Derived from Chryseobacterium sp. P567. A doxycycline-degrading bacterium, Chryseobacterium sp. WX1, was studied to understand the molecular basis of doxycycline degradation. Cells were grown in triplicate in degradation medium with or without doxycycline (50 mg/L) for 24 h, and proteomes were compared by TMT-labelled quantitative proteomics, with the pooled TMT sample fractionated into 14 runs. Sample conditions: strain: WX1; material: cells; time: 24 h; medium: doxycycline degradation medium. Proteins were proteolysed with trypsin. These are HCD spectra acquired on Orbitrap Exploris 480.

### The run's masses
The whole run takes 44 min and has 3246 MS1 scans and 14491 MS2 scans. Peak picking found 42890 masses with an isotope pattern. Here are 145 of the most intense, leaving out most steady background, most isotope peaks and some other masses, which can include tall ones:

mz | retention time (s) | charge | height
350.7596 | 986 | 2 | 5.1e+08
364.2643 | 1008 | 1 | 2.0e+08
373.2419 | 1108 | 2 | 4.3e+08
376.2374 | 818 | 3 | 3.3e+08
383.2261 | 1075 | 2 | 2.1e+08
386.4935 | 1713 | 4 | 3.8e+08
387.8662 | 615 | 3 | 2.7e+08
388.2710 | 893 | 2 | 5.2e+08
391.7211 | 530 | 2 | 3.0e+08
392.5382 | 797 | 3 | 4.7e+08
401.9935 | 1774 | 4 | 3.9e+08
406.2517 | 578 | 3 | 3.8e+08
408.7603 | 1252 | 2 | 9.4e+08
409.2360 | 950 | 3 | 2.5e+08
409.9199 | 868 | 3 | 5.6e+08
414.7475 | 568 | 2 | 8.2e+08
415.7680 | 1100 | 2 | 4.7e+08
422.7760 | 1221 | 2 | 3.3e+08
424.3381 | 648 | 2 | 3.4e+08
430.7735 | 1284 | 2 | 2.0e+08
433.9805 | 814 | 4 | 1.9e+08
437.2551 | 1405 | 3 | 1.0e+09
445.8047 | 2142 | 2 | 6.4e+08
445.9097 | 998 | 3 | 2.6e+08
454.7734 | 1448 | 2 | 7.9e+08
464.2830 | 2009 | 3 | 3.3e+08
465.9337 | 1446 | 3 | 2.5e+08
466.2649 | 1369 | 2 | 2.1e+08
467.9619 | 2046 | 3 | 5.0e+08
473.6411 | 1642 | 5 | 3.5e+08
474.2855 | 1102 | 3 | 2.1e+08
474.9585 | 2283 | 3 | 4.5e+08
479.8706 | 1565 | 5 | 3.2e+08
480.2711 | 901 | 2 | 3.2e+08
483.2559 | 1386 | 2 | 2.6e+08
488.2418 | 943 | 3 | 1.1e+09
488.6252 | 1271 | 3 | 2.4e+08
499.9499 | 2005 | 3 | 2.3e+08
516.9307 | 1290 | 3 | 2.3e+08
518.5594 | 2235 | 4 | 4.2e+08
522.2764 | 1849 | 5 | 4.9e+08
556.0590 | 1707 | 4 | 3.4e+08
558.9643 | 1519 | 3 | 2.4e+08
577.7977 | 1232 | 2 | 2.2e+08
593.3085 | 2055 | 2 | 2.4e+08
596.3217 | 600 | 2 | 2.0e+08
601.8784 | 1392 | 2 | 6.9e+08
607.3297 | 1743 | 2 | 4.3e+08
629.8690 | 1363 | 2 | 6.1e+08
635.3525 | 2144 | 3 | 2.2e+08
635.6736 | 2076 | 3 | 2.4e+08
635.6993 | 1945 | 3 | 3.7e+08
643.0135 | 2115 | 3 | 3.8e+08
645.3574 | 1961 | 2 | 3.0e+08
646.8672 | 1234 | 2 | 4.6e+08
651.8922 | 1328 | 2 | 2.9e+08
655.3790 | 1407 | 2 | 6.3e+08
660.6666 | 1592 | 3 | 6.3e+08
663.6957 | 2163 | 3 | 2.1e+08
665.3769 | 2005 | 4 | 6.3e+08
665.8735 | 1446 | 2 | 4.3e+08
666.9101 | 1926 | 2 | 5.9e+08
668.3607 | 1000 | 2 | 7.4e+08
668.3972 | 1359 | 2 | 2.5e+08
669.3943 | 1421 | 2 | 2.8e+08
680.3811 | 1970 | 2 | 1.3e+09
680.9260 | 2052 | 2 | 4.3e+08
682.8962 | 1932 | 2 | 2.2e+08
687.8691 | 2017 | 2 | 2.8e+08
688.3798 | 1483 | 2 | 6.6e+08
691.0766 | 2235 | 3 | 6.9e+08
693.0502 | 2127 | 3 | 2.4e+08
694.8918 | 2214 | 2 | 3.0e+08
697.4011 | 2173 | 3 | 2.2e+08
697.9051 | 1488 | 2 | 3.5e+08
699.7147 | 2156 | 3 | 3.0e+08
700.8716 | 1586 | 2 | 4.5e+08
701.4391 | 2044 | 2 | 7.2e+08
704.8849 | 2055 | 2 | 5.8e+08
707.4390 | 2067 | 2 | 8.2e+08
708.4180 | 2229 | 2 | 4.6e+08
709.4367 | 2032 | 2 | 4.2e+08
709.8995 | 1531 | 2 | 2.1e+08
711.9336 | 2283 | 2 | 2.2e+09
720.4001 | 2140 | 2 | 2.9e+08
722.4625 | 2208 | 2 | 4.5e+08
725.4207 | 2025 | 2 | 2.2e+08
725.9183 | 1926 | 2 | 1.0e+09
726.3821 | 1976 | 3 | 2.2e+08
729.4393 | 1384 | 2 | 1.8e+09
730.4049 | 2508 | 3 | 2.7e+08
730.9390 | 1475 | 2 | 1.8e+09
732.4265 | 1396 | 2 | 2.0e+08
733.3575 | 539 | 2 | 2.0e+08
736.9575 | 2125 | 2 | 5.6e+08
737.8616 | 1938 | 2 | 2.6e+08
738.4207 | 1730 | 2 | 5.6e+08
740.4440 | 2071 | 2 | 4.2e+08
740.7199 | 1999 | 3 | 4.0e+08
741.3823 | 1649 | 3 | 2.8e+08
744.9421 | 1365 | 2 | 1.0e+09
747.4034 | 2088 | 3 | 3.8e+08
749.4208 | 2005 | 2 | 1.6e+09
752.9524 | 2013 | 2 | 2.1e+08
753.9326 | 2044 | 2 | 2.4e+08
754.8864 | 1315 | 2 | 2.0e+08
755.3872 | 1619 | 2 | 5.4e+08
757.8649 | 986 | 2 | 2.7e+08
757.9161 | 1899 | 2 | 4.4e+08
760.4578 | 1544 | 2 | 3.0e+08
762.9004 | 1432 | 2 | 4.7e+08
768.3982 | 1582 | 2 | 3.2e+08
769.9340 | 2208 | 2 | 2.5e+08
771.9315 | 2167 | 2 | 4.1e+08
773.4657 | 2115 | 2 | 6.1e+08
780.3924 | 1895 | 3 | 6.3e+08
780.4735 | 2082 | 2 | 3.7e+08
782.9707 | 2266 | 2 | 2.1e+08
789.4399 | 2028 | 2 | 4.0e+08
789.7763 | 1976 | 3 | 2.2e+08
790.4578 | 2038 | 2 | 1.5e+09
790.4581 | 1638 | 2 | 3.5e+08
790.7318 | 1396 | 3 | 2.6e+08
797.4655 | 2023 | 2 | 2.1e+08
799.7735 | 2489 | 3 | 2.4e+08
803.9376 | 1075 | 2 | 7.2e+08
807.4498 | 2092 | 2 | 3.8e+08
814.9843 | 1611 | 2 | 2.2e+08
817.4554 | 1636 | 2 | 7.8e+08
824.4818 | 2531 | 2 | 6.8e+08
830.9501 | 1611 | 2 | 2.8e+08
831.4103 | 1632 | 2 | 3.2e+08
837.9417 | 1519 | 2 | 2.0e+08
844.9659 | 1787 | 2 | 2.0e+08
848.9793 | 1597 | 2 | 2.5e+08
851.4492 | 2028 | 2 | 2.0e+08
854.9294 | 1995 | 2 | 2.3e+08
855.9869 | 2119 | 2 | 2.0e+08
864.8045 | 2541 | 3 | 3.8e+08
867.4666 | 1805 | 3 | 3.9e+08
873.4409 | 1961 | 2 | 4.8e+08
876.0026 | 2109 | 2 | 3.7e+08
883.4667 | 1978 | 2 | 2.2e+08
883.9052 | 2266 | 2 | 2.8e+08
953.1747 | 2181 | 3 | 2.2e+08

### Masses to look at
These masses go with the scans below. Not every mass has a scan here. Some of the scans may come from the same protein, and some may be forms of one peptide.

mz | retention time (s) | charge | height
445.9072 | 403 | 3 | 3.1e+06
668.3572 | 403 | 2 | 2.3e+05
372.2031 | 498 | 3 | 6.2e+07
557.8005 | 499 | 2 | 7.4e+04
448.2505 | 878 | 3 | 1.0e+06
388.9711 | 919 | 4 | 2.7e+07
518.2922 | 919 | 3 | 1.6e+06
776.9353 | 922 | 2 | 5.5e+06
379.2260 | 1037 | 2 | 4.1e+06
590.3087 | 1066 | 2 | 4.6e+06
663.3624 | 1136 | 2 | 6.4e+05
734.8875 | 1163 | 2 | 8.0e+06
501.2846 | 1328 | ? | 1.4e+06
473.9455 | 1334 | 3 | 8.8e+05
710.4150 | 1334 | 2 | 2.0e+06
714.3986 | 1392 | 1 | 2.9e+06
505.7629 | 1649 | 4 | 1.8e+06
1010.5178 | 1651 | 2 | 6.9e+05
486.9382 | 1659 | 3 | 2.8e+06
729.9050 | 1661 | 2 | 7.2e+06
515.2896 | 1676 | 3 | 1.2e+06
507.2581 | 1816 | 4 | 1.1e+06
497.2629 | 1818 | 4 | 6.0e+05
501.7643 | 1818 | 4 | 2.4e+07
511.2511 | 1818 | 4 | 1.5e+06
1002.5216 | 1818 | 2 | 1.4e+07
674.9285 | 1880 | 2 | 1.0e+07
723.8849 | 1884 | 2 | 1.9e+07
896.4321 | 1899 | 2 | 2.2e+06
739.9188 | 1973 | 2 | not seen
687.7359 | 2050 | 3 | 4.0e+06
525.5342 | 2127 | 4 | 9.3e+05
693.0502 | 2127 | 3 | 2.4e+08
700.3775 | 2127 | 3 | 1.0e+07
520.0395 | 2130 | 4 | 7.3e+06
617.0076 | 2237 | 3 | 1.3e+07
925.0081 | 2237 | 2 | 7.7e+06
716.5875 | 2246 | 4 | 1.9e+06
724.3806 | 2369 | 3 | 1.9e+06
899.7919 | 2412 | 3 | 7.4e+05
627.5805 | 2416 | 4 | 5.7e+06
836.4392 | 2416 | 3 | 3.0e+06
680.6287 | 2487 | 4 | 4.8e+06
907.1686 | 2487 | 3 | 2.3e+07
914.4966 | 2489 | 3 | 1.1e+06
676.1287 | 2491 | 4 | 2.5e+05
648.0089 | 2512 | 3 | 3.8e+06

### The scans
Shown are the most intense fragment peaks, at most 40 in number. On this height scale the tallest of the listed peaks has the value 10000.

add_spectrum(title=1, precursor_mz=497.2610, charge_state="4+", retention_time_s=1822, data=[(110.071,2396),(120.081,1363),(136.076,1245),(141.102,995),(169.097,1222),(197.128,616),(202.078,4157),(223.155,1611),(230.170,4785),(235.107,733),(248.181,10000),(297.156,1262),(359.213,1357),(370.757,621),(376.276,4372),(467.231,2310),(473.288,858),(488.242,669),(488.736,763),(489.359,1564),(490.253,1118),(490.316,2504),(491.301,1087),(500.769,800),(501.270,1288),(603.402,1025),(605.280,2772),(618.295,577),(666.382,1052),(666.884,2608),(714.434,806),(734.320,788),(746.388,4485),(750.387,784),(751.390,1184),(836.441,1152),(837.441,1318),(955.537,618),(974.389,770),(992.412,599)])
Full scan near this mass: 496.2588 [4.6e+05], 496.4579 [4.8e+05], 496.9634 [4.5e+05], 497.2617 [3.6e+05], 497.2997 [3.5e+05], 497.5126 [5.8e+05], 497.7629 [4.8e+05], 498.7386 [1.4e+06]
Peptide call: (+229.16)-EMDEE(-18.01)EIPAQINK(+229.16) - 40%; else (+229.16)-EMDEEE(-18.01)IPAQINK(+229.16) - 40%; else something else - 20%
The fragments leave the site open.
Source protein: Decarboxylase (EU348_10550, A0A411DMT8, Chryseobacterium indologenes), if the peptide is right
Annotated peaks for the leading candidate:
230.17,tag ion
297.16,int PAQ
359.21,b1
376.28,y1
473.29,y2-NH3
490.25,b2
490.32,y2
603.40,y3
605.28,b3
714.43,y4-NH3
734.32,b4
974.39,b6

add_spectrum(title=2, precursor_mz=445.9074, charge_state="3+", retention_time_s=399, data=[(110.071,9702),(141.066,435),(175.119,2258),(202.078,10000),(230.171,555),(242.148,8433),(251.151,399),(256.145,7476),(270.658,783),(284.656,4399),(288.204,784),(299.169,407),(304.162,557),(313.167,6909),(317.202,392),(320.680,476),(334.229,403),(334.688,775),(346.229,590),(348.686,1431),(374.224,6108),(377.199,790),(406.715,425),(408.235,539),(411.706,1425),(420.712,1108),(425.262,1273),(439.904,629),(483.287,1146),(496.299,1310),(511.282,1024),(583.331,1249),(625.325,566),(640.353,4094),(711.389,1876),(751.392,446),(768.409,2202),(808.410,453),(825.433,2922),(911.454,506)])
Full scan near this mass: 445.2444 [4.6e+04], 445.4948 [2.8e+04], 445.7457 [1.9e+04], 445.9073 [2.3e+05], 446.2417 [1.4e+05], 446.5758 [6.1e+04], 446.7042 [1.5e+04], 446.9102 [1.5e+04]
Peptide call: (+229.16)-SGHGGAGSAHLR - 99%
Source protein: GTPase Obg (obg, A0A0N0ZXZ9, Chryseobacterium indologenes)
Annotated peaks:
110.07,immonium H
175.12,y1
230.17,tag ion
251.15,int HL
256.15,b3++
284.66,b4++
288.20,y2
304.16,b5-H2O++
313.17,b5++
317.20,b1
320.68,y6++
346.23,a2
348.69,b6++
374.22,b2
377.20,b7++
408.24,y3-NH3
411.71,b8-H2O++
420.71,b8++
425.26,y3
439.90,prec-H2O+++
483.29,a3
496.30,y4
511.28,b3
583.33,y5
625.33,b5
640.35,y6
711.39,y7
751.39,y8-NH3
768.41,y8
808.41,y9-NH3
825.43,y9
911.45,b9

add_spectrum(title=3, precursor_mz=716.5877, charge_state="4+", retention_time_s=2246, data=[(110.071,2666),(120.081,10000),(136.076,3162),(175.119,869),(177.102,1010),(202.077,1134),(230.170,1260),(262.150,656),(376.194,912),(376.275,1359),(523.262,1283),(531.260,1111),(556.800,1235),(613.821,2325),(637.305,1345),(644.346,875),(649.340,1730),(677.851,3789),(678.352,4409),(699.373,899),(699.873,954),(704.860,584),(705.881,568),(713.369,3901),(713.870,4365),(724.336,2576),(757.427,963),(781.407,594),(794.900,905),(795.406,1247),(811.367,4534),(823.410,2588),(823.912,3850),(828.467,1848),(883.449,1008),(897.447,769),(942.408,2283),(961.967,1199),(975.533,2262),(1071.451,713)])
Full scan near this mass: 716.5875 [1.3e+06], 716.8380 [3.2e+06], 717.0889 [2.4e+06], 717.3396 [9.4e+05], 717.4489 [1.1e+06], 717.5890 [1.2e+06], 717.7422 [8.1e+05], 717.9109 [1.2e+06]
Peptide call: (+229.16)-EGDILAFHNAGAYGFEMSSNFNSR - 99%
Source protein: Diaminopimelate decarboxylase (lysA, A0A411DP86, Chryseobacterium indologenes)
Annotated peaks:
110.07,immonium H
120.08,immonium F
136.08,immonium Y
175.12,y1
230.17,tag ion
262.15,y2
376.19,y3
523.26,y4
531.26,b3
556.80,b8++
613.82,b9++
637.31,y5
644.35,b4
649.34,b10++
677.85,b11++
678.35,b11++ iso1
704.86,b12-NH3++
713.37,b12++
713.87,b12++ iso1
724.34,y6
757.43,b5
794.90,b13++
795.41,b13++ iso1
811.37,y7
823.41,b14++
823.91,b14++ iso1
828.47,b6
942.41,y8
975.53,b7
1071.45,y9

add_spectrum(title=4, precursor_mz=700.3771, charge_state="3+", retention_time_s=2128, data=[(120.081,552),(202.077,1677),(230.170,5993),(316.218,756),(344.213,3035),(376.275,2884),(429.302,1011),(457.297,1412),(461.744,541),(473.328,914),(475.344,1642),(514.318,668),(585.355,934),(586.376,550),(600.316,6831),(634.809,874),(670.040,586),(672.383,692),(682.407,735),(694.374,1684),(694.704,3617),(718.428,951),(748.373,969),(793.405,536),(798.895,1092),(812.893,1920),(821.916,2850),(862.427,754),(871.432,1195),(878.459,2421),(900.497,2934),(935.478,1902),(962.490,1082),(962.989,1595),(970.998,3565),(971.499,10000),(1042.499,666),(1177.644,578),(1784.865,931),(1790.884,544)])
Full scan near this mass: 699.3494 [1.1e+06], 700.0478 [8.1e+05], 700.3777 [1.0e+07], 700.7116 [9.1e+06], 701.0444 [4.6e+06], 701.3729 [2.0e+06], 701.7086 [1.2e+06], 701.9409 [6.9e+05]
Peptide call: (+229.16)-NLGASLDC(+57.02)VSINEVK(+229.16) with a sodium ion in place of a proton (+21.982 Da); the site is not settled - 90%
Source protein: Diaminopimelate decarboxylase (lysA, A0A411DP86, Chryseobacterium indologenes)
Annotated peaks:
230.17,tag ion
316.22,a1
344.21,b1
376.28,y1
429.30,a2
457.30,b2
475.34,y2
514.32,b3
585.36,b4
586.38,y3-H2O
672.38,b5
694.37,prec-H2O+++
694.70,prec-NH3+++
718.43,y4
793.41,y12++
821.92,y13++
878.46,y14++
1177.64,y8

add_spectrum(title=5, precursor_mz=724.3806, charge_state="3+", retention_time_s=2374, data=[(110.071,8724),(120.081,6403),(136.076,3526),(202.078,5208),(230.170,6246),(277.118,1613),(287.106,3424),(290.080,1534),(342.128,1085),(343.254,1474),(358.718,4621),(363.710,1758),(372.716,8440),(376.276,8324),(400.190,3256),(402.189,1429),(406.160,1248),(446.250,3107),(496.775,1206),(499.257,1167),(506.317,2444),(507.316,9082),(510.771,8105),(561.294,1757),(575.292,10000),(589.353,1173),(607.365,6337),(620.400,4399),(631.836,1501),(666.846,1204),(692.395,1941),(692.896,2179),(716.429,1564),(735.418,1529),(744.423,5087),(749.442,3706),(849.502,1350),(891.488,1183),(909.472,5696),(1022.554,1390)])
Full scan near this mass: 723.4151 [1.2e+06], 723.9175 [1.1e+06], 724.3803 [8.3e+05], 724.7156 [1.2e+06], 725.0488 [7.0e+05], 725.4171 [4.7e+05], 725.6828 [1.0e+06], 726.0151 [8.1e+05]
Peptide call: (+229.16)-LYTHFEEIC(+57.02)EIMK(+229.16) - 99%
Source protein: Phosphomethylpyrimidine synthase (thiC, A0A411DNY9, Chryseobacterium indologenes)
Annotated peaks:
110.07,immonium H
120.08,immonium F
136.08,immonium Y
230.17,tag ion
277.12,int FE
290.08,int C(+57.02)E
343.25,b1
363.71,b4-H2O++
372.72,b4++
376.28,y1
406.16,int FEE
446.25,b5++
506.32,b2
507.32,y2
510.77,b6++
575.29,b7++
589.35,b3-H2O
607.37,b3
620.40,y3
631.84,b8++
716.43,a4
744.42,b4
749.44,y4
891.49,b5
909.47,y5
1022.55,y6

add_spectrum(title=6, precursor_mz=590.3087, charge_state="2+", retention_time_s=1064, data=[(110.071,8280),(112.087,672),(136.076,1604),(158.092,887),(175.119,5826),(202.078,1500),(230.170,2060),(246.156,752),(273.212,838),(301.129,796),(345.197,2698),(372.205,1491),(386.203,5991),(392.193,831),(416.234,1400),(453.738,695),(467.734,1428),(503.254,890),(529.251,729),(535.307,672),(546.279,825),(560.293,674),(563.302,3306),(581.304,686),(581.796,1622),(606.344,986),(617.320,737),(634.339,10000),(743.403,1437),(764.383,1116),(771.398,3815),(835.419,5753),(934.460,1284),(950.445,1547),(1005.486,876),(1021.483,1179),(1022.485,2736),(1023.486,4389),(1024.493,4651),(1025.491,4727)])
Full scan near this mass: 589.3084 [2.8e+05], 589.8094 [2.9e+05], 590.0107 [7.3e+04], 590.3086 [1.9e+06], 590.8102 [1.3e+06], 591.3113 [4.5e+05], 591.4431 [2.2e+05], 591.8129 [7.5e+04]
Peptide call: (+229.16)-DAFAHYAR - 99%
Source protein: Alpha/beta hydrolase (EU348_01825, A0A411DHZ7, Chryseobacterium indologenes)
Annotated peaks:
110.07,immonium H
112.09,immonium R-NH3
136.08,immonium Y
158.09,y1-NH3
175.12,y1
230.17,tag ion
246.16,y2
301.13,int HY
345.20,b1
386.20,b5++
392.19,y3-NH3
416.23,b2
467.73,b6++
503.25,b7++
529.25,y4-NH3
535.31,a3
546.28,y4
563.30,b3
581.30,prec-H2O++
581.80,prec-NH3++
606.34,a4
617.32,y5
634.34,b4
743.40,a5
764.38,y6
771.40,b5
835.42,y7
934.46,b6

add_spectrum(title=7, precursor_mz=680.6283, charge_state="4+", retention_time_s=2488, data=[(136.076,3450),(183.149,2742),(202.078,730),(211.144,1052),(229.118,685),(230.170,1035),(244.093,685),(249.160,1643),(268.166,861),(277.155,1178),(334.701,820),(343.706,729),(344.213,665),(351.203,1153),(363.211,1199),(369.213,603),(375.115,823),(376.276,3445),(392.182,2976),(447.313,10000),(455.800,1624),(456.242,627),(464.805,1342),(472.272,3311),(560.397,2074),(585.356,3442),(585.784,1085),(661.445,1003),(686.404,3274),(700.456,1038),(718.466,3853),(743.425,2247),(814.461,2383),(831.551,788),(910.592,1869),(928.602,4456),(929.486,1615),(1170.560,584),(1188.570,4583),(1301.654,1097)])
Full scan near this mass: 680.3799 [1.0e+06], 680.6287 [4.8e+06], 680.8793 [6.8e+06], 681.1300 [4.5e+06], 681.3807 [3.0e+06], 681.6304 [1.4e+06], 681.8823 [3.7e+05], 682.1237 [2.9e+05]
Peptide call: (+229.16)-NQLTGADGSDIYIDVPIGTIAK(+229.16) - 99%
Source protein: a variant or close relative of GTPase Obg (obg, A0A0N0ZXZ9, Chryseobacterium indologenes)
Annotated peaks:
136.08,immonium Y
183.15,int PI-CO
211.14,int PI
229.12,int DI
230.17,tag ion
244.09,int GAD
249.16,int IY-CO
268.17,int PIG
277.16,int IY
344.21,b1
369.21,int PIGT
375.12,int DGSD
376.28,y1
392.18,int DIY
447.31,y2
455.80,y7-H2O++
464.81,y7++
472.27,b2
560.40,y3
585.36,b3
661.45,y4
686.40,b4
700.46,y5-H2O
718.47,y5
743.43,b5
814.46,b6
831.55,y6
910.59,y7-H2O
928.60,y7
929.49,b7
1170.56,b10-H2O
1188.57,b10
1301.65,b11

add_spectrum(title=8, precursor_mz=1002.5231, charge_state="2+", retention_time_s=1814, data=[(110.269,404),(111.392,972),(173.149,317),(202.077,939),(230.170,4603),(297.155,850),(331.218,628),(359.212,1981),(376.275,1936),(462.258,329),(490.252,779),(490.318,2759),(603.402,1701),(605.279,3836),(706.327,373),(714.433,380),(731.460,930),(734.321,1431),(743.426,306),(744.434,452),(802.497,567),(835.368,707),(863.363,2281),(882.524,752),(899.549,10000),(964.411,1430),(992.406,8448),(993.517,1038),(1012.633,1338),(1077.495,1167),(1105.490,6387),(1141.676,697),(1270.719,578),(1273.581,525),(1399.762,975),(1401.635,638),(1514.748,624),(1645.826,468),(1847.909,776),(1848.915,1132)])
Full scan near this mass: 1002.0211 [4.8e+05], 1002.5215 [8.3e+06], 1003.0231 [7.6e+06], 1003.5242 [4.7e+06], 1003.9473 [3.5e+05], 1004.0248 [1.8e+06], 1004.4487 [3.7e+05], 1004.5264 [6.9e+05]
Peptide call: (+229.16)-EMDEEEIPAQINK(+229.16) - 99%
Source protein: Decarboxylase (EU348_10550, A0A411DMT8, Chryseobacterium indologenes)
Annotated peaks:
230.17,tag ion
297.16,int PAQ
331.22,a1
359.21,b1
376.28,y1
462.26,a2
490.25,b2
490.32,y2
603.40,y3
605.28,b3
706.33,a4
714.43,y4-NH3
731.46,y4
734.32,b4
802.50,y5
835.37,a5
863.36,b5
882.52,y6-NH3
899.55,y6
964.41,a6
992.41,b6
993.52,prec-H2O++
1012.63,y7
1077.50,a7
1105.49,b7
1141.68,y8
1270.72,y9
1273.58,b9
1399.76,y10
1401.64,b10
1645.83,y12

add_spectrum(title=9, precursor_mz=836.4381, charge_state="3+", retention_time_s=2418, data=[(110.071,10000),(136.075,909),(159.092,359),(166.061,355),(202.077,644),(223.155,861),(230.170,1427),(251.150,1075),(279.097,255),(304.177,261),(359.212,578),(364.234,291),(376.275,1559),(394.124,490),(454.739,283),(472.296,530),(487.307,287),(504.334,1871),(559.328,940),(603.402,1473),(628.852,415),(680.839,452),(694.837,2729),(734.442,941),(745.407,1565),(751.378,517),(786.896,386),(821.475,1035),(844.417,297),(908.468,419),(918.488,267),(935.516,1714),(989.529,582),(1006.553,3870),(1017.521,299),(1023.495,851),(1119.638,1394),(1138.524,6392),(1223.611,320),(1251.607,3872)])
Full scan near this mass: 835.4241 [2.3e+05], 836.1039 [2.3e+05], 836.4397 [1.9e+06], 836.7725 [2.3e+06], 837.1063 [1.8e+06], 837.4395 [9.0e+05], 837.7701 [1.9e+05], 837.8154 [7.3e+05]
Peptide call: (+229.16)-ELSWYDDIHIANSMVQK(+229.16) - 99%
Source protein: Transcription antitermination protein NusB (EU348_01975, A0A411DHY2, Chryseobacterium indologenes)
Annotated peaks:
110.07,immonium H
136.08,immonium Y
159.09,immonium W
223.16,int IH-CO
230.17,tag ion
251.15,int IH
279.10,int YD
359.21,b1
364.23,int IHI
376.28,y1
394.12,int YDD
472.30,b2
487.31,y2-NH3
504.33,y2
559.33,b3
603.40,y3
628.85,y9++
694.84,b9++
734.44,y4
745.41,b4
751.38,b10++
786.90,b11++
821.48,y5
908.47,b5
918.49,y6-NH3
935.52,y6
989.53,y7-NH3
1006.55,y7
1023.50,b6
1119.64,y8
1138.52,b7
1223.61,a8
1251.61,b8

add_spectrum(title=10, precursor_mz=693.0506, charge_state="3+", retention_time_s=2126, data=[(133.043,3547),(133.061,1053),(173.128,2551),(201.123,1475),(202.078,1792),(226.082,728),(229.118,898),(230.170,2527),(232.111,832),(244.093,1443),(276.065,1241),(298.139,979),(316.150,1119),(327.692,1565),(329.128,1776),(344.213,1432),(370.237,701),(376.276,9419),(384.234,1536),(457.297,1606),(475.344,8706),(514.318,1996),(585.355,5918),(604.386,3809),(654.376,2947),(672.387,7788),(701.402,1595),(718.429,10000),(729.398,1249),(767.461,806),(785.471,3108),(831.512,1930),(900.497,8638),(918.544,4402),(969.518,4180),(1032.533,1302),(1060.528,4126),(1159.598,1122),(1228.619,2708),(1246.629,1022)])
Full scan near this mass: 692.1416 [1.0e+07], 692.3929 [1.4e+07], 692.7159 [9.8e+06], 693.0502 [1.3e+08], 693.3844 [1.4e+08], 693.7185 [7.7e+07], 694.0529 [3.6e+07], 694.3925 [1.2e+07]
Relative to scan 4, this peptide measures about 21.98 Da lighter. Recurring here: scan 4's b1, b2, b3, b4, b5, y1, y2 and y4.
Peptide call: (+229.16)-NLGASLDC(+57.02)VSINEVK(+229.16) - 99%
Source protein: Diaminopimelate decarboxylase (lysA, A0A411DP86, Chryseobacterium indologenes)
Annotated peaks:
133.04,immonium C(cam)
173.13,int SL-CO
201.12,int SL
226.08,int NE-H2O
229.12,int LD
230.17,tag ion
244.09,int NE
276.07,int DC(+57.02)
298.14,int SLD-H2O
316.15,int SLD
344.21,b1
376.28,y1
457.30,b2
475.34,y2
514.32,b3
585.36,b4
604.39,y3
654.38,b5-H2O
672.39,b5
701.40,y4-NH3
718.43,y4
767.46,b6-H2O
785.47,b6
831.51,y5
900.50,b7
918.54,y6
1032.53,a8
1060.53,b8
1159.60,b9
1228.62,b10-H2O
1246.63,b10

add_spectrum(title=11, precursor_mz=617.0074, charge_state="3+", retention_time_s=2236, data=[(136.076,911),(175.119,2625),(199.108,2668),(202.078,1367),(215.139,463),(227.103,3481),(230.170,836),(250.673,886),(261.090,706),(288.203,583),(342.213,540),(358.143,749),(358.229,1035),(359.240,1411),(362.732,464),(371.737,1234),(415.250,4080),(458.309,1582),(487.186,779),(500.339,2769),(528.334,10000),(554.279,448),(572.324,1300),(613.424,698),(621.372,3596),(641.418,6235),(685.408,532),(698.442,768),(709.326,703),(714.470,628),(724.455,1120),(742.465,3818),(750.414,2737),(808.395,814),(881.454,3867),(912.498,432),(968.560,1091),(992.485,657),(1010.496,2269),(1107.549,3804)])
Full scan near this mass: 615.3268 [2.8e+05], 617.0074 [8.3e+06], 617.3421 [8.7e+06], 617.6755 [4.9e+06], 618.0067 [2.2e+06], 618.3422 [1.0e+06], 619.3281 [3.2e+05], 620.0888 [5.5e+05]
Peptide call: (+229.16)-QGIITPEMEYVAIR - 99%
Source protein: Phosphomethylpyrimidine synthase (thiC, A0A411DNY9, Chryseobacterium indologenes)
Annotated peaks:
136.08,immonium Y
175.12,y1
199.11,int TP
215.14,int IT
227.10,int PE
230.17,tag ion
261.09,int EM
288.20,y2
342.21,y3-NH3
358.14,int PEM
358.23,b1
359.24,y3
415.25,b2
458.31,y4
487.19,int PEME
500.34,a3
528.33,b3
554.28,y9++
613.42,a4
621.37,y5
641.42,b4
714.47,a5
724.46,b5-H2O
742.47,b5
750.41,y6
881.45,y7
968.56,b7
992.49,y8-H2O
1010.50,y8
1107.55,y9

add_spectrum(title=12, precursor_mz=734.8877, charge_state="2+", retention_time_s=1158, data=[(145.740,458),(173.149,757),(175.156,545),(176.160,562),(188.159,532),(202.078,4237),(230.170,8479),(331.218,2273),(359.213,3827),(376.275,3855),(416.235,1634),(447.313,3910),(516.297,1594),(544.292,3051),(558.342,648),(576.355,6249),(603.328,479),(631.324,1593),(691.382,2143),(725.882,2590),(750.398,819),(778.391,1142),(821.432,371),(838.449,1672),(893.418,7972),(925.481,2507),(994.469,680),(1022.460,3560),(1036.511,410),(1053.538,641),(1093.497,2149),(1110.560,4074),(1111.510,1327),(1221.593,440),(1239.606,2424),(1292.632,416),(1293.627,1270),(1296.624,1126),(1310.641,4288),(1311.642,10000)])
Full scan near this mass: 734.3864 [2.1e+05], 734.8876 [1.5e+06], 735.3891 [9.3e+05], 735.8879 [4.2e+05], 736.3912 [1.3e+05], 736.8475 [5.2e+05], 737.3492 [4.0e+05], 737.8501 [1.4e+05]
Peptide call: (+229.16)-EGQSFDEAK(+229.16) - 99%
Source protein: Peptidase M16 (AOB46_09135, A0A0N0IWD5, Chryseobacterium indologenes)
Annotated peaks:
230.17,tag ion
331.22,a1
359.21,b1
376.28,y1
416.24,b2
447.31,y2
516.30,a3
544.29,b3
558.34,y3-H2O
576.36,y3
603.33,a4
631.32,b4
691.38,y4
725.88,prec-H2O++
750.40,a5
778.39,b5
838.45,y5
893.42,b6
925.48,y6
994.47,a7
1022.46,b7
1036.51,y7-NH3
1053.54,y7
1093.50,b8
1110.56,y8

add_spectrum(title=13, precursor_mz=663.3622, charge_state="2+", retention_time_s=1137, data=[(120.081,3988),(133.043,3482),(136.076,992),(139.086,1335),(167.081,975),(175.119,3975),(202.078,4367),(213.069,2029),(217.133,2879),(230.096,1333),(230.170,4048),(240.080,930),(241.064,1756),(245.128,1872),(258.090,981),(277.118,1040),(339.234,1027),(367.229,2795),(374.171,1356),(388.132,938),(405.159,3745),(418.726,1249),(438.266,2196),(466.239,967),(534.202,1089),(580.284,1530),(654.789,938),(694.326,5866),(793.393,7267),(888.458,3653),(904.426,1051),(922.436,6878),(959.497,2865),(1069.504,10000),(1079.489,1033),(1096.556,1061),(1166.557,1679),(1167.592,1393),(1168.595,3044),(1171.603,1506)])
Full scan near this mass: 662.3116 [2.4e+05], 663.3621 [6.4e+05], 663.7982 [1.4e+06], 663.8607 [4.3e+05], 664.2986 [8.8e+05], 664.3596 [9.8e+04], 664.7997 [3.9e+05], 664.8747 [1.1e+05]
Peptide call: (+229.16)-HAPTAEALMR - 75%; else something else - 25%
Source protein: YchJ family protein (EU348_13945, A0A411DPC8, Chryseobacterium indologenes), if the peptide is right
Annotated peaks:
175.12,y1
230.17,tag ion
339.23,a1
367.23,b1
418.73,b6++
438.27,b2
888.46,y8
959.50,y9

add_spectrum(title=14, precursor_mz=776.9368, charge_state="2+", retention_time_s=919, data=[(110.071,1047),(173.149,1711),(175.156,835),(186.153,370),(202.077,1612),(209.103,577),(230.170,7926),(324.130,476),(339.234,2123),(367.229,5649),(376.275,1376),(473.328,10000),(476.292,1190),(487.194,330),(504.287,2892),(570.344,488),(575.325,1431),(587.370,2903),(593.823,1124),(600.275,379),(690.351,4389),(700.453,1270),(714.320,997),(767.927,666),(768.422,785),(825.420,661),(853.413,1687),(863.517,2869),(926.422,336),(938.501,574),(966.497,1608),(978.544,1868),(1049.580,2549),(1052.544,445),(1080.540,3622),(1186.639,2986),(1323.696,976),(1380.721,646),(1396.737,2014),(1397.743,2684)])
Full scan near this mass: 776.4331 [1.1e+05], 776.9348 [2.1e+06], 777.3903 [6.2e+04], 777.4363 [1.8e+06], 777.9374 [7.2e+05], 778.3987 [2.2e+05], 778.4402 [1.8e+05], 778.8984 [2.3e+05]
Peptide call: (+229.16)-HHADYLNPK(+229.16) - 99%
Source protein: Decarboxylase (EU348_10550, A0A411DMT8, Chryseobacterium indologenes)
Annotated peaks:
110.07,immonium H
209.10,int HA
230.17,tag ion
324.13,int HAD
339.23,a1
367.23,b1
376.28,y1
473.33,y2
476.29,a2
487.19,int HADY
504.29,b2
570.34,y3-NH3
575.33,b3
587.37,y3
593.82,y8++
690.35,b4
700.45,y4
767.93,prec-H2O++
768.42,prec-NH3++
825.42,a5
853.41,b5
863.52,y5
938.50,a6
966.50,b6
978.54,y6
1049.58,y7
1052.54,a7
1080.54,b7
1186.64,y8

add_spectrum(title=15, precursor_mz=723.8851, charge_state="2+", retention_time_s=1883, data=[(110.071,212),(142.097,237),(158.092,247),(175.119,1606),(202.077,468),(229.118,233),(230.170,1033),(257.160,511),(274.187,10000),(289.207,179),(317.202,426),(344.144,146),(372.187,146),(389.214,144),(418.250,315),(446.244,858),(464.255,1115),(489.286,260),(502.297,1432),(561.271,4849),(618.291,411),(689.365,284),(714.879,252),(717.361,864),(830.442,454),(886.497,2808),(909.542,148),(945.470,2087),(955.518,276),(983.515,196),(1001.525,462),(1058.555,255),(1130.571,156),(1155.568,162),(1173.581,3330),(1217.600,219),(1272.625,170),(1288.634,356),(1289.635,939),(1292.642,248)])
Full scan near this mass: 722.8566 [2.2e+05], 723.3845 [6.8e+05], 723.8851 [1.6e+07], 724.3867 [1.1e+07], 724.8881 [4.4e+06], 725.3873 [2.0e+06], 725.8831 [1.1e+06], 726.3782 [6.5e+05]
Peptide call: (+229.16)-SEN(+0.98)GVLDLDVR - 99%
Source protein: Organic hydroperoxide resistance protein (EU348_08930, A0A411DLW9, Chryseobacterium indologenes)
Annotated peaks:
158.09,y1-NH3
175.12,y1
229.12,int LD
230.17,tag ion
257.16,y2-NH3
274.19,y2
289.21,a1
317.20,b1
344.14,int DLD
372.19,y3-NH3
389.21,y3
418.25,a2
446.24,b2
502.30,y4
561.27,b3
618.29,b4
689.37,a5
714.88,prec-H2O++
717.36,b5
830.44,b6
886.50,y8
945.47,b7
983.52,y9-H2O
1001.53,y9
1058.56,b8
1130.57,y10
1155.57,b9-H2O
1173.58,b9

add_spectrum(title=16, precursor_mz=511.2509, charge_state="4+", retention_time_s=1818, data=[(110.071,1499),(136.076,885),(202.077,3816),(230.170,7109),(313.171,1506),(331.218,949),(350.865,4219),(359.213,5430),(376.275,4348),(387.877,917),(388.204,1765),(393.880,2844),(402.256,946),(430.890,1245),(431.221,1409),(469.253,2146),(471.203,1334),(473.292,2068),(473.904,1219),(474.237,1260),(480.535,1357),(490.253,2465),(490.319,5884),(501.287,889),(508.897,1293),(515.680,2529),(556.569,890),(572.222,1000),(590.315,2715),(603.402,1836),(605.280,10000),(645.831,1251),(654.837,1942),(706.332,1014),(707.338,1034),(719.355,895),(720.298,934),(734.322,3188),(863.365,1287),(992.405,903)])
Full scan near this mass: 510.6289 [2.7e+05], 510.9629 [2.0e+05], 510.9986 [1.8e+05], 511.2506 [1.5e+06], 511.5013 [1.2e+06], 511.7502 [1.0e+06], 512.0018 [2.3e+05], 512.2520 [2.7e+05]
Peptide call: no peptide assigned

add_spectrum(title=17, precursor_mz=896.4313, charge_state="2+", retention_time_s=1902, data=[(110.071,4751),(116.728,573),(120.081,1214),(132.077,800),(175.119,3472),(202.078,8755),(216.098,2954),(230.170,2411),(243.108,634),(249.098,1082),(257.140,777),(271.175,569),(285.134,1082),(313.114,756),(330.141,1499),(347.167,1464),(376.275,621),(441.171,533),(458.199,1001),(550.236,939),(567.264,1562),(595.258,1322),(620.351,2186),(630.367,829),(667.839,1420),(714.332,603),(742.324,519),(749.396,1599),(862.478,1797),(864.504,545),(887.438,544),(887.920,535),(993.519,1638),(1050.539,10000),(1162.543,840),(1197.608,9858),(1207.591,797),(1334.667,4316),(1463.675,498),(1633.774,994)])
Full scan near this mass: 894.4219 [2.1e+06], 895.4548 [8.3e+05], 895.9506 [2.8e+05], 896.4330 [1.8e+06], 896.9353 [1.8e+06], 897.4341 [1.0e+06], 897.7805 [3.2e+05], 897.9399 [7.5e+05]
Peptide call: TNNQHFGMIENAFIR - 99%
Source protein: TerD family protein (EU348_05440, A0A411DJW9, Chryseobacterium indologenes)
Annotated peaks:
110.07,immonium H
120.08,immonium F
175.12,y1
216.10,b2
243.11,int NQ
257.14,int HF-CO
271.18,y2-NH3
285.13,int HF
313.11,b3-NH3
330.14,b3
441.17,b4-NH3
458.20,b4
567.26,a5
595.26,b5
620.35,y5
667.84,y11++
714.33,a6
742.32,b6
749.40,y6
862.48,y7
887.92,prec-NH3++
993.52,y8
1050.54,y9
1197.61,y10
1334.67,y11

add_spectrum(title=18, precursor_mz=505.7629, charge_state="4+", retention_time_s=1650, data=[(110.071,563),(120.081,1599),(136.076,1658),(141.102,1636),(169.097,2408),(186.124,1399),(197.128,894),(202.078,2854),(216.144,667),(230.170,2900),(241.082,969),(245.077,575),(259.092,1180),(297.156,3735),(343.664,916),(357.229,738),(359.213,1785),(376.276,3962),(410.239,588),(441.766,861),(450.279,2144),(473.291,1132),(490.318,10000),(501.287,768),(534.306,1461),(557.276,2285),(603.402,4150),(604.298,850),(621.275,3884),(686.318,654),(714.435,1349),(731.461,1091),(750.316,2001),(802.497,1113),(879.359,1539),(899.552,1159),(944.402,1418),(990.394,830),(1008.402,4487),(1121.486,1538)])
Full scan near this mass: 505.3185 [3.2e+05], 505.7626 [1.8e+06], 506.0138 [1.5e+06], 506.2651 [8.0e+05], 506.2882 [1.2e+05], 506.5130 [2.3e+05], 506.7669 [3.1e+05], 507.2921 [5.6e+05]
Relative to scan 8, the neutral mass is about 15.99 Da heavier. Shared peaks include scan 8's b1, y1, y2, y3, y4, y5 and y6. Moved by the same mass: that scan's b3 to 621.28, b4 to 750.32, b5 to 879.36, b6 to 1008.40, b7 to 1121.49.
Peptide call: (+229.16)-EM(+15.99)DEEEIPAQINK(+229.16) - 99%
Source protein: Decarboxylase (EU348_10550, A0A411DMT8, Chryseobacterium indologenes)
Annotated peaks:
141.10,int PA-CO
169.10,int PA
230.17,tag ion
241.08,int EE-H2O
245.08,int DE
259.09,int EE
297.16,int PAQ
359.21,b1
376.28,y1
410.24,int IPAQ
441.77,y6-NH3++
450.28,y6++
473.29,y2-NH3
490.32,y2
557.28,b3-CH4SO
603.40,y3
621.28,b3
686.32,b4-CH4SO
714.44,y4-NH3
731.46,y4
750.32,b4
802.50,y5
879.36,b5
899.55,y6
944.40,b6-CH4SO
990.39,b6-H2O
1008.40,b6
1121.49,b7

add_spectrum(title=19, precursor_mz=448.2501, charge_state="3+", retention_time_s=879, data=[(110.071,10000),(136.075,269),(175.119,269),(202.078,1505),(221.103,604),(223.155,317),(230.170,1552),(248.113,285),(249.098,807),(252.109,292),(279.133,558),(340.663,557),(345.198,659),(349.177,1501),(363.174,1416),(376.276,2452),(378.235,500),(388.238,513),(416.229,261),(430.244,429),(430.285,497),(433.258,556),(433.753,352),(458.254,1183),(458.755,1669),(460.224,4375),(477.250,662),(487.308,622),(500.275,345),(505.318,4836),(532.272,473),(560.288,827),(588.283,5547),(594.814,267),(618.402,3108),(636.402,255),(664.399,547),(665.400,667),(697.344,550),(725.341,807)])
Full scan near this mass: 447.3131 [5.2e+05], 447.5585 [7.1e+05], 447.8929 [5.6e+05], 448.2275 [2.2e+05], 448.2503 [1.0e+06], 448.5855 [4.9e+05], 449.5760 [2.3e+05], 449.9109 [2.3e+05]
Peptide call: (+229.16)-DDQHLEK(+229.16) - 99%
Source protein: Alpha/beta hydrolase (EU348_01825, A0A411DHZ7, Chryseobacterium indologenes)
Annotated peaks:
110.07,immonium H
230.17,tag ion
345.20,b1
363.17,b4++
376.28,y1
378.24,y4++
433.26,y5-H2O++
433.75,y5-NH3++
460.22,b2
487.31,y2-H2O
505.32,y2
560.29,a3
588.28,b3
618.40,y3
697.34,a4
725.34,b4

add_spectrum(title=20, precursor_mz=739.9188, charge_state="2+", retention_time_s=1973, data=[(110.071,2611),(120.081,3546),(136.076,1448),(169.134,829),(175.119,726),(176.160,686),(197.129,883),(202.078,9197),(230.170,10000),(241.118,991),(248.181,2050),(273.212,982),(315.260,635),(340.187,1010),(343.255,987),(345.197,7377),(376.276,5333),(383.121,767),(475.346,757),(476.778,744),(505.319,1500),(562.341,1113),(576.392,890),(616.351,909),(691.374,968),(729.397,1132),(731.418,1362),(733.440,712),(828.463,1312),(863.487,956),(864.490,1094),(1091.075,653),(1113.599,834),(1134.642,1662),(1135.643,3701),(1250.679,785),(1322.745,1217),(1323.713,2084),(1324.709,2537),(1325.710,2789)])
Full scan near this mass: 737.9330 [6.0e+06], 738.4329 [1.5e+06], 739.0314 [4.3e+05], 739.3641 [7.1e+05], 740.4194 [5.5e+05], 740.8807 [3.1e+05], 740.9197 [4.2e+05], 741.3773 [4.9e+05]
Peptide call: (+229.16)-N(+0.98)ASIMGLGEK(+229.16) - 99%
Source protein: Decarboxylase (EU348_10550, A0A411DMT8, Chryseobacterium indologenes)
Annotated peaks:
230.17,tag ion
345.20,b1
376.28,y1
505.32,y2
562.34,y3
616.35,b4
863.49,y6
1134.64,y9

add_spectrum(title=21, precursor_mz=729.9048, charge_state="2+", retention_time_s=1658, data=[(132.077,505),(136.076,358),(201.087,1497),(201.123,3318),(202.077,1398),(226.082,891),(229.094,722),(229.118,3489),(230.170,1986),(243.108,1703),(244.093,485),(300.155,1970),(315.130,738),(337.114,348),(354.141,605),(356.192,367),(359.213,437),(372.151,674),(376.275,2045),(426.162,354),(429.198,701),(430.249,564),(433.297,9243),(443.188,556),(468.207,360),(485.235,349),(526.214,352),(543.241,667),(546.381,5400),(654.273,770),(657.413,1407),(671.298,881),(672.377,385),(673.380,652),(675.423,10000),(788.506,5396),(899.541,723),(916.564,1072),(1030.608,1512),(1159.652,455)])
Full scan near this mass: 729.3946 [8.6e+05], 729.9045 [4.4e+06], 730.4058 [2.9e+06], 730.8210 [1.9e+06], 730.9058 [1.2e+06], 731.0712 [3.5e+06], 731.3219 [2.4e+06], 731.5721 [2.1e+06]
Peptide call: DLAENQIEIGK(+229.16) - 99%
Source protein: Transcription antitermination protein NusB (EU348_01975, A0A411DHY2, Chryseobacterium indologenes)
Annotated peaks:
201.09,int AE
201.12,a2
226.08,int EN-H2O
229.12,b2
230.17,tag ion
243.11,int NQ
244.09,int EN
300.16,b3
315.13,int AEN
354.14,int ENQ-H2O
356.19,int NQI
372.15,int ENQ
376.28,y1
429.20,b4
433.30,y2
443.19,int AENQ
485.24,int ENQI
526.21,b5-NH3
543.24,b5
546.38,y3
654.27,b6-NH3
657.41,y4-H2O
671.30,b6
675.42,y4
788.51,y5
899.54,y6-NH3
916.56,y6
1030.61,y7
1159.65,y8

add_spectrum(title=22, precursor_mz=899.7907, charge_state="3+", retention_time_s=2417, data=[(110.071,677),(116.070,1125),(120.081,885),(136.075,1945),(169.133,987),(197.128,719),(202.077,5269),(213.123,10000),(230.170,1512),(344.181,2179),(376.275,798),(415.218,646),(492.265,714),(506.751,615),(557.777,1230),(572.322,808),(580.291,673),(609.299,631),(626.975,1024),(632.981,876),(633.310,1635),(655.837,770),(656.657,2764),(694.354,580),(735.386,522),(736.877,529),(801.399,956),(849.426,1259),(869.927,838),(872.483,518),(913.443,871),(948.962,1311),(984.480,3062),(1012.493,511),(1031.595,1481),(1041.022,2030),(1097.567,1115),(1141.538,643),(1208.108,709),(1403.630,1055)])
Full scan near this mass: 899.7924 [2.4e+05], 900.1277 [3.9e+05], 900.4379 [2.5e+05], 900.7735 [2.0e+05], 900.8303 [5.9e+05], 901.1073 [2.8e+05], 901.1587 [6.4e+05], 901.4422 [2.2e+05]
Peptide call: (+229.16)-FDMSEFK(+229.16)EEHSAALLYGAPP - 99%
Source protein: ATP-dependent Clp protease ATP-binding subunit (EU348_11715, A0A411DN71, Chryseobacterium indologenes)
Annotated peaks:
110.07,immonium H
116.07,y1
120.08,immonium F
136.08,immonium Y
213.12,y2
230.17,tag ion
492.27,b2
736.88,b8++
801.40,b9++
869.93,b10++
872.48,y9
913.44,b11++
948.96,b12++
984.48,b13++
1041.02,b14++
1097.57,b15++

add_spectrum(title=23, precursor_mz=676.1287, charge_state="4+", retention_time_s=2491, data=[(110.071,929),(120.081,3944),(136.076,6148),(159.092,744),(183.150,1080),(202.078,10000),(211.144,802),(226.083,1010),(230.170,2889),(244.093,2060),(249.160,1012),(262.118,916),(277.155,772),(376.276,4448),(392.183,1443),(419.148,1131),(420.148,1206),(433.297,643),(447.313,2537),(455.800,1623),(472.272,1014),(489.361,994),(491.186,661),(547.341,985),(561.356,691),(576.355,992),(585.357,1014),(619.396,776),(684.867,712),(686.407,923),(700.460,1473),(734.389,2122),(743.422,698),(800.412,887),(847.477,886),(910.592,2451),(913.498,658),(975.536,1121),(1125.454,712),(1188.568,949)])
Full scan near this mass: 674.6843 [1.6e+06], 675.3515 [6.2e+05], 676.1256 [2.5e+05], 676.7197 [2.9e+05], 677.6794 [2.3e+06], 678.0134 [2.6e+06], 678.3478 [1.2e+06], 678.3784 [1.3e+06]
Peptide call: (+229.16)-NQLTGADGSDIYIDVPIGT(-18.01)IAK(+229.16) - 40%; else something else - 60%
Source protein: a variant or close relative of GTPase Obg (obg, A0A0N0ZXZ9, Chryseobacterium indologenes), if the peptide is right
Annotated peaks:
136.08,immonium Y
230.17,tag ion
244.09,int GAD
376.28,y1
392.18,int DIY
447.31,y2
455.80,y7++
472.27,b2
585.36,b3
619.40,y10++
686.41,b4
700.46,y5
743.42,b5
910.59,y7
1188.57,b10

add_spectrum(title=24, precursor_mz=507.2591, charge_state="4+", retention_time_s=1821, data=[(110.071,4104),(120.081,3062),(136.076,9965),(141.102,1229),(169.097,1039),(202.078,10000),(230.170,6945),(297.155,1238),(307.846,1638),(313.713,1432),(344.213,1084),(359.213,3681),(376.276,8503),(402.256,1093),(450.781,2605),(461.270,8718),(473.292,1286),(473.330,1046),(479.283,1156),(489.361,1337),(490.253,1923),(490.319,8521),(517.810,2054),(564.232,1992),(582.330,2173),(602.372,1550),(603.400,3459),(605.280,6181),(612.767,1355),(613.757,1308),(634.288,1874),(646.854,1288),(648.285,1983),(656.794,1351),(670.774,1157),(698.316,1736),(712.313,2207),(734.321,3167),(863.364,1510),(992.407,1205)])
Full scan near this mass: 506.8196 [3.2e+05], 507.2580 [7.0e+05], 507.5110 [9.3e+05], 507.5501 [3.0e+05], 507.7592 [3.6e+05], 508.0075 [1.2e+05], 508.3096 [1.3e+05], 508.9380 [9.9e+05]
Peptide call: none found

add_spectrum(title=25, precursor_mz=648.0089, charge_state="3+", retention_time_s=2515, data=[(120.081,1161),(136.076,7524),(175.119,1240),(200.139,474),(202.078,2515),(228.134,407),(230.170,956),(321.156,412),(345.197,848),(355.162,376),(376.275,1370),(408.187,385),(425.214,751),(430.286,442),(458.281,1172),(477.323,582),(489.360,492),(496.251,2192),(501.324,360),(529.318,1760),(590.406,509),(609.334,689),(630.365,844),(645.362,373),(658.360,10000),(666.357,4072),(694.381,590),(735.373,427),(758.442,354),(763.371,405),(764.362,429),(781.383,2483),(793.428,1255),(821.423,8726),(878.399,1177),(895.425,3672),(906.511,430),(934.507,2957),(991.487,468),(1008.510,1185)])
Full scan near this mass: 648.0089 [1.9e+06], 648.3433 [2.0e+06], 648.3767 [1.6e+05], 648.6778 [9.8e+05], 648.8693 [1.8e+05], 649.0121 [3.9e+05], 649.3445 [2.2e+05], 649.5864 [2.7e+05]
Peptide call: (+229.16)-DIAEYLLNN(+0.98)GIASYR - 99%
Source protein: DUF3887 domain-containing protein (EU348_12915, A0A411DNT4, Chryseobacterium indologenes)
Annotated peaks:
136.08,immonium Y
175.12,y1
200.14,int LN-CO
228.13,int LN
230.17,tag ion
321.16,y2-NH3
345.20,b1
408.19,y3-NH3
425.21,y3
430.29,a2
458.28,b2
496.25,y4
501.32,a3
529.32,b3
609.33,y5
630.37,a4
658.36,b4
666.36,y6
763.37,y7-H2O
764.36,y7-NH3
781.38,y7
793.43,a5
821.42,b5
878.40,y8-NH3
895.43,y8
906.51,a6
934.51,b6
991.49,y9-NH3
1008.51,y9

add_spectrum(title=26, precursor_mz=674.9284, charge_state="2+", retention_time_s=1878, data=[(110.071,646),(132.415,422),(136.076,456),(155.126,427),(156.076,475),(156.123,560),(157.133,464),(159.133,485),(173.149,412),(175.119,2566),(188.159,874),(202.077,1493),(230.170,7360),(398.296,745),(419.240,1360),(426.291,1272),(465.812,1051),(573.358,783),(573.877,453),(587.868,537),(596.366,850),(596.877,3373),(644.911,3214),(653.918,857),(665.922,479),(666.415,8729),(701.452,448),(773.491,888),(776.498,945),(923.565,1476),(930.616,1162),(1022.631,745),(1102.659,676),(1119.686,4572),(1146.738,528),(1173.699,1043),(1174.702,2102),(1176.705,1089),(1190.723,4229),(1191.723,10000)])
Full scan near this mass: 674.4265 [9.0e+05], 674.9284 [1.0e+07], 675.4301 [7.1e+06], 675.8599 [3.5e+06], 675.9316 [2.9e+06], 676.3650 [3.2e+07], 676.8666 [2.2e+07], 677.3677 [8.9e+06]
Peptide call: (+229.16)-PVFK(+229.16)PFR - 75%; else something else - 25%
Source protein: DUF1015 domain-containing protein (EU348_21265, A0A411DT80, Chryseobacterium indologenes), if the peptide is right
Annotated peaks:
175.12,y1
230.17,tag ion
398.30,a2
419.24,y3
426.29,b2
465.81,b4++
573.36,b3
587.87,b6++
665.92,prec-H2O++
666.42,prec-NH3++
701.45,int VFK(+229.16)P
776.50,y4
923.57,y5
930.62,b4
1022.63,y6

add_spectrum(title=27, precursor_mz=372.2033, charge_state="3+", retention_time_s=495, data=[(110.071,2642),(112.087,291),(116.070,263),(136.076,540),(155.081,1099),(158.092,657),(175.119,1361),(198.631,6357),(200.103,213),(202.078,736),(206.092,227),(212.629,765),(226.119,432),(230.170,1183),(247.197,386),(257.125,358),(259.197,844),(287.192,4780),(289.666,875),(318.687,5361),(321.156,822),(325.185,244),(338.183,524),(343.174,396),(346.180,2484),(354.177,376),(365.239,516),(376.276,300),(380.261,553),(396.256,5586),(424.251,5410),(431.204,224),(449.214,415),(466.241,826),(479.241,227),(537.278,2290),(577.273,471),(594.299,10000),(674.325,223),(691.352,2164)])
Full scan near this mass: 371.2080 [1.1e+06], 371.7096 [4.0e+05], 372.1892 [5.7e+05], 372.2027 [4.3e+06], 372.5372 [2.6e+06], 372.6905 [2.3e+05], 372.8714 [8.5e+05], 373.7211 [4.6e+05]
Peptide call: (+229.16)-GHPGAQYR - 99%
Source protein: Phosphomethylpyrimidine synthase (thiC, A0A411DNY9, Chryseobacterium indologenes)
Annotated peaks:
110.07,immonium H
112.09,immonium R-NH3
136.08,immonium Y
155.08,int PG
158.09,y1-NH3
175.12,y1
200.10,int AQ
212.63,b2++
226.12,int PGA
230.17,tag ion
257.13,int GAQ
259.20,a1
287.19,b1
289.67,b4++
321.16,y2-NH3
325.19,b5++
338.18,y2
346.18,y6++
354.18,int PGAQ
396.26,a2
424.25,b2
449.21,y3-NH3
466.24,y3
537.28,y4
577.27,y5-NH3
594.30,y5
674.33,y6-NH3
691.35,y6

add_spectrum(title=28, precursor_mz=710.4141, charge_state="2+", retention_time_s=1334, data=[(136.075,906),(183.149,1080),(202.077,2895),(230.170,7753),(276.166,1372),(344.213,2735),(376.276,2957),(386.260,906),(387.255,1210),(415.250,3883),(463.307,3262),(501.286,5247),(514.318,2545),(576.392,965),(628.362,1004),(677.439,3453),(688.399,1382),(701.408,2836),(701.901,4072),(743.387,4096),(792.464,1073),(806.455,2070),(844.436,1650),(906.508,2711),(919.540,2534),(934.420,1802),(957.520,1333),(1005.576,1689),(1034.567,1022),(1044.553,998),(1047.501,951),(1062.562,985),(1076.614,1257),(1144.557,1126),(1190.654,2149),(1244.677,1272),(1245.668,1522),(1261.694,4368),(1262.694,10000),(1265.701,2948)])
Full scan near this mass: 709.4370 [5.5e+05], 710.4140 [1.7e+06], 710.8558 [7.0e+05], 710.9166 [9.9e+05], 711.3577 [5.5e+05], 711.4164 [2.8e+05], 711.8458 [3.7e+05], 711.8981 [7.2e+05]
Peptide call: (+229.16)-NAVNDTISK(+229.16) - 99%
Source protein: LPS-assembly protein LptD (EU348_12510, A0A411DNL7, Chryseobacterium indologenes)
Annotated peaks:
230.17,tag ion
344.21,b1
376.28,y1
387.26,a2
415.25,b2
463.31,y2
514.32,b3
576.39,y3
628.36,b4
677.44,y4
701.41,prec-H2O++
701.90,prec-NH3++
743.39,b5
792.46,y5
844.44,b6
906.51,y6
957.52,b7
1005.58,y7
1044.55,b8
1076.61,y8

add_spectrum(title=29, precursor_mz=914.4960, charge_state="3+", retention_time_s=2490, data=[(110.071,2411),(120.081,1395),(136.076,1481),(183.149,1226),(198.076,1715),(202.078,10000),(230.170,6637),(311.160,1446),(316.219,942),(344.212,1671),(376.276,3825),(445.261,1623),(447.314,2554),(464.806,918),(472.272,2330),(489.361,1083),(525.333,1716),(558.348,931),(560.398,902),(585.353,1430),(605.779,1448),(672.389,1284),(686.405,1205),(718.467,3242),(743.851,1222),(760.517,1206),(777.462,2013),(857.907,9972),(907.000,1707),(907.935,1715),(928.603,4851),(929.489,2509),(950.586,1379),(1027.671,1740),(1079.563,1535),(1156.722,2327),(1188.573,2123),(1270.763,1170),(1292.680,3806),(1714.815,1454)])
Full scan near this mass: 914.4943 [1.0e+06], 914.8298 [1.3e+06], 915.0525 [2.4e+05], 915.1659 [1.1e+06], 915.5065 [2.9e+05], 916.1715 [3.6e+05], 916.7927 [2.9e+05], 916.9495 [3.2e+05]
Against scan 7, the neutral mass is about 21.98 Da heavier. Recurring here: that scan's b7, b10, y1, y2, y3, y5, y7 and y7++.
Peptide call: (+229.16)-NQLTGADGSDIYIDVPIGTIAK(+229.16) with a sodium ion in place of a proton (+21.982 Da); the site is not settled - 90%
Source protein: a variant or close relative of GTPase Obg (obg, A0A0N0ZXZ9, Chryseobacterium indologenes)
Annotated peaks:
136.08,immonium Y
230.17,tag ion
316.22,a1
344.21,b1
376.28,y1
447.31,y2
464.81,y7++
472.27,b2
560.40,y3
585.35,b3
686.41,b4
718.47,y5
777.46,y12++
907.00,y15++
928.60,y7
929.49,b7
1027.67,y8
1188.57,b10
1714.82,b14

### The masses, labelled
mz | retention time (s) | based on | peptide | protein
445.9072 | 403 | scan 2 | (+229.16)-SGHGGAGSAHLR | obg
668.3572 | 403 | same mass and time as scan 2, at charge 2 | (+229.16)-SGHGGAGSAHLR | obg
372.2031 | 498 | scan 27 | (+229.16)-GHPGAQYR | thiC
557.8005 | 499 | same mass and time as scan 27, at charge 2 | (+229.16)-GHPGAQYR | thiC
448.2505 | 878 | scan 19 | (+229.16)-DDQHLEK(+229.16) | Alpha/beta hydrolase (A0A411DHZ7)
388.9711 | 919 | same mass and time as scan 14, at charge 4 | (+229.16)-HHADYLNPK(+229.16) | Decarboxylase (A0A411DMT8)
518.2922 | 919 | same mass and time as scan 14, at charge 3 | (+229.16)-HHADYLNPK(+229.16) | Decarboxylase (A0A411DMT8)
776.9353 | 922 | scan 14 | (+229.16)-HHADYLNPK(+229.16) | Decarboxylase (A0A411DMT8)
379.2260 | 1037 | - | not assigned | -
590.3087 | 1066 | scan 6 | (+229.16)-DAFAHYAR | Alpha/beta hydrolase (A0A411DHZ7)
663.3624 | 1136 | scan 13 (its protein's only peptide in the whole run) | (+229.16)-HAPTAEALMR (uncertain) | YchJ family protein (A0A411DPC8), if the peptide is right (rests on one peptide)
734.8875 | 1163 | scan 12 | (+229.16)-EGQSFDEAK(+229.16) | Peptidase M16 (A0A0N0IWD5)
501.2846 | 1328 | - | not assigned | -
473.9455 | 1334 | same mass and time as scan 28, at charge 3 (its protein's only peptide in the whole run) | (+229.16)-NAVNDTISK(+229.16) | LPS-assembly protein LptD (A0A411DNL7) (rests on one peptide)
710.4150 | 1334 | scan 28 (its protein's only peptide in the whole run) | (+229.16)-NAVNDTISK(+229.16) | LPS-assembly protein LptD (A0A411DNL7) (rests on one peptide)
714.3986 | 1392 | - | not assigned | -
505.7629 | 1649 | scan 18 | (+229.16)-EM(+15.99)DEEEIPAQINK(+229.16) | Decarboxylase (A0A411DMT8)
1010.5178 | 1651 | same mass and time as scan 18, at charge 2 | (+229.16)-EM(+15.99)DEEEIPAQINK(+229.16) | Decarboxylase (A0A411DMT8)
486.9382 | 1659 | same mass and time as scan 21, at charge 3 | DLAENQIEIGK(+229.16) | Transcription antitermination protein NusB (A0A411DHY2)
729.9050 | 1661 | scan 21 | DLAENQIEIGK(+229.16) | Transcription antitermination protein NusB (A0A411DHY2)
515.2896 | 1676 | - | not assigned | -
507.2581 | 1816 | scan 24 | not assigned | -
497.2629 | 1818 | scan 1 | (+229.16)-EMDEE(-18.01)EIPAQINK(+229.16) (only a guess) | Decarboxylase (A0A411DMT8), if the peptide is right
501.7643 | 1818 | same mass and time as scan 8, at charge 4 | (+229.16)-EMDEEEIPAQINK(+229.16) | Decarboxylase (A0A411DMT8)
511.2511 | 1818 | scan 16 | not assigned | -
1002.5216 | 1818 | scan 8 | (+229.16)-EMDEEEIPAQINK(+229.16) | Decarboxylase (A0A411DMT8)
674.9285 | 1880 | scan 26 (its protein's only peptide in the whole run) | (+229.16)-PVFK(+229.16)PFR (uncertain) | DUF1015 domain-containing protein (A0A411DT80), if the peptide is right (rests on one peptide)
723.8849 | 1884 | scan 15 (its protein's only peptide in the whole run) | (+229.16)-SEN(+0.98)GVLDLDVR | Organic hydroperoxide resistance protein (A0A411DLW9) (rests on one peptide)
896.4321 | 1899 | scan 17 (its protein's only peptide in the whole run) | TNNQHFGMIENAFIR | TerD family protein (A0A411DJW9) (rests on one peptide)
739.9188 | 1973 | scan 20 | (+229.16)-N(+0.98)ASIMGLGEK(+229.16) | Decarboxylase (A0A411DMT8)
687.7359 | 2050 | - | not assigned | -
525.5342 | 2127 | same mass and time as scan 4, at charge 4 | (+229.16)-NLGASLDC(+57.02)VSINEVK(+229.16), carrying a sodium ion in place of a proton (+21.982 Da) at an undetermined site | lysA
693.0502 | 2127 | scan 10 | (+229.16)-NLGASLDC(+57.02)VSINEVK(+229.16) | lysA
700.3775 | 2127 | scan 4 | (+229.16)-NLGASLDC(+57.02)VSINEVK(+229.16) plus a sodium ion in place of a proton (+21.982 Da), site not determined | lysA
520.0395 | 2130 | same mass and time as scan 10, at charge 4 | (+229.16)-NLGASLDC(+57.02)VSINEVK(+229.16) | lysA
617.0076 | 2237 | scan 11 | (+229.16)-QGIITPEMEYVAIR | thiC
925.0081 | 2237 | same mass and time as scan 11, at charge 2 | (+229.16)-QGIITPEMEYVAIR | thiC
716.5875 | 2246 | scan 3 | (+229.16)-EGDILAFHNAGAYGFEMSSNFNSR | lysA
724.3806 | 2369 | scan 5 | (+229.16)-LYTHFEEIC(+57.02)EIMK(+229.16) | thiC
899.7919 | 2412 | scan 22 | (+229.16)-FDMSEFK(+229.16)EEHSAALLYGAPP | ATP-dependent Clp protease ATP-binding subunit (A0A411DN71)
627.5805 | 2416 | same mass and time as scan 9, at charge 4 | (+229.16)-ELSWYDDIHIANSMVQK(+229.16) | Transcription antitermination protein NusB (A0A411DHY2)
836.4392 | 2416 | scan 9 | (+229.16)-ELSWYDDIHIANSMVQK(+229.16) | Transcription antitermination protein NusB (A0A411DHY2)
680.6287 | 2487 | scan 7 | (+229.16)-NQLTGADGSDIYIDVPIGTIAK(+229.16) | a variant or close relative of obg
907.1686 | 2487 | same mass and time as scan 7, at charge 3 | (+229.16)-NQLTGADGSDIYIDVPIGTIAK(+229.16) | a variant or close relative of obg
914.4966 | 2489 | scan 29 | (+229.16)-NQLTGADGSDIYIDVPIGTIAK(+229.16) + a sodium ion in place of a proton (+21.982 Da) (site open) | a variant or close relative of obg
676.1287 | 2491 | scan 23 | (+229.16)-NQLTGADGSDIYIDVPIGT(-18.01)IAK(+229.16) (only a guess) | a variant or close relative of obg, if the peptide is right
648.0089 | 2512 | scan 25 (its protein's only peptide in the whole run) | (+229.16)-DIAEYLLNN(+0.98)GIASYR | DUF3887 domain-containing protein (A0A411DNT4) (rests on one peptide)

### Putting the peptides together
- Scans 2, 7 and 29: 2 peptides of GTPase Obg (obg, A0A0N0ZXZ9, Chryseobacterium indologenes) or of its close relatives. Scan 23 may belong here too.
- Scans 3, 4 and 10: 2 peptides of Diaminopimelate decarboxylase (lysA, A0A411DP86, Chryseobacterium indologenes). These scans cover residues 61-75 and 344-367 of its 401 residues.
- Scans 5, 11 and 27: 3 peptides of Phosphomethylpyrimidine synthase (thiC, A0A411DNY9, Chryseobacterium indologenes). These scans cover residues 134-147, 354-366 and 511-518 of its 603 residues.
- Scans 6 and 19: 2 peptides of Alpha/beta hydrolase (EU348_01825, A0A411DHZ7, Chryseobacterium indologenes). These scans cover residues 72-78 and 132-139 of its 260 residues.
- Scans 8, 14, 18 and 20: 3 peptides of Decarboxylase (EU348_10550, A0A411DMT8, Chryseobacterium indologenes). These scans cover residues 220-229 and 352-373 of its 508 residues. Scan 1 may belong here too.
- Scans 9 and 21: 2 peptides of Transcription antitermination protein NusB (EU348_01975, A0A411DHY2, Chryseobacterium indologenes). These scans cover residues 55-65 and 168-184 of its 301 residues.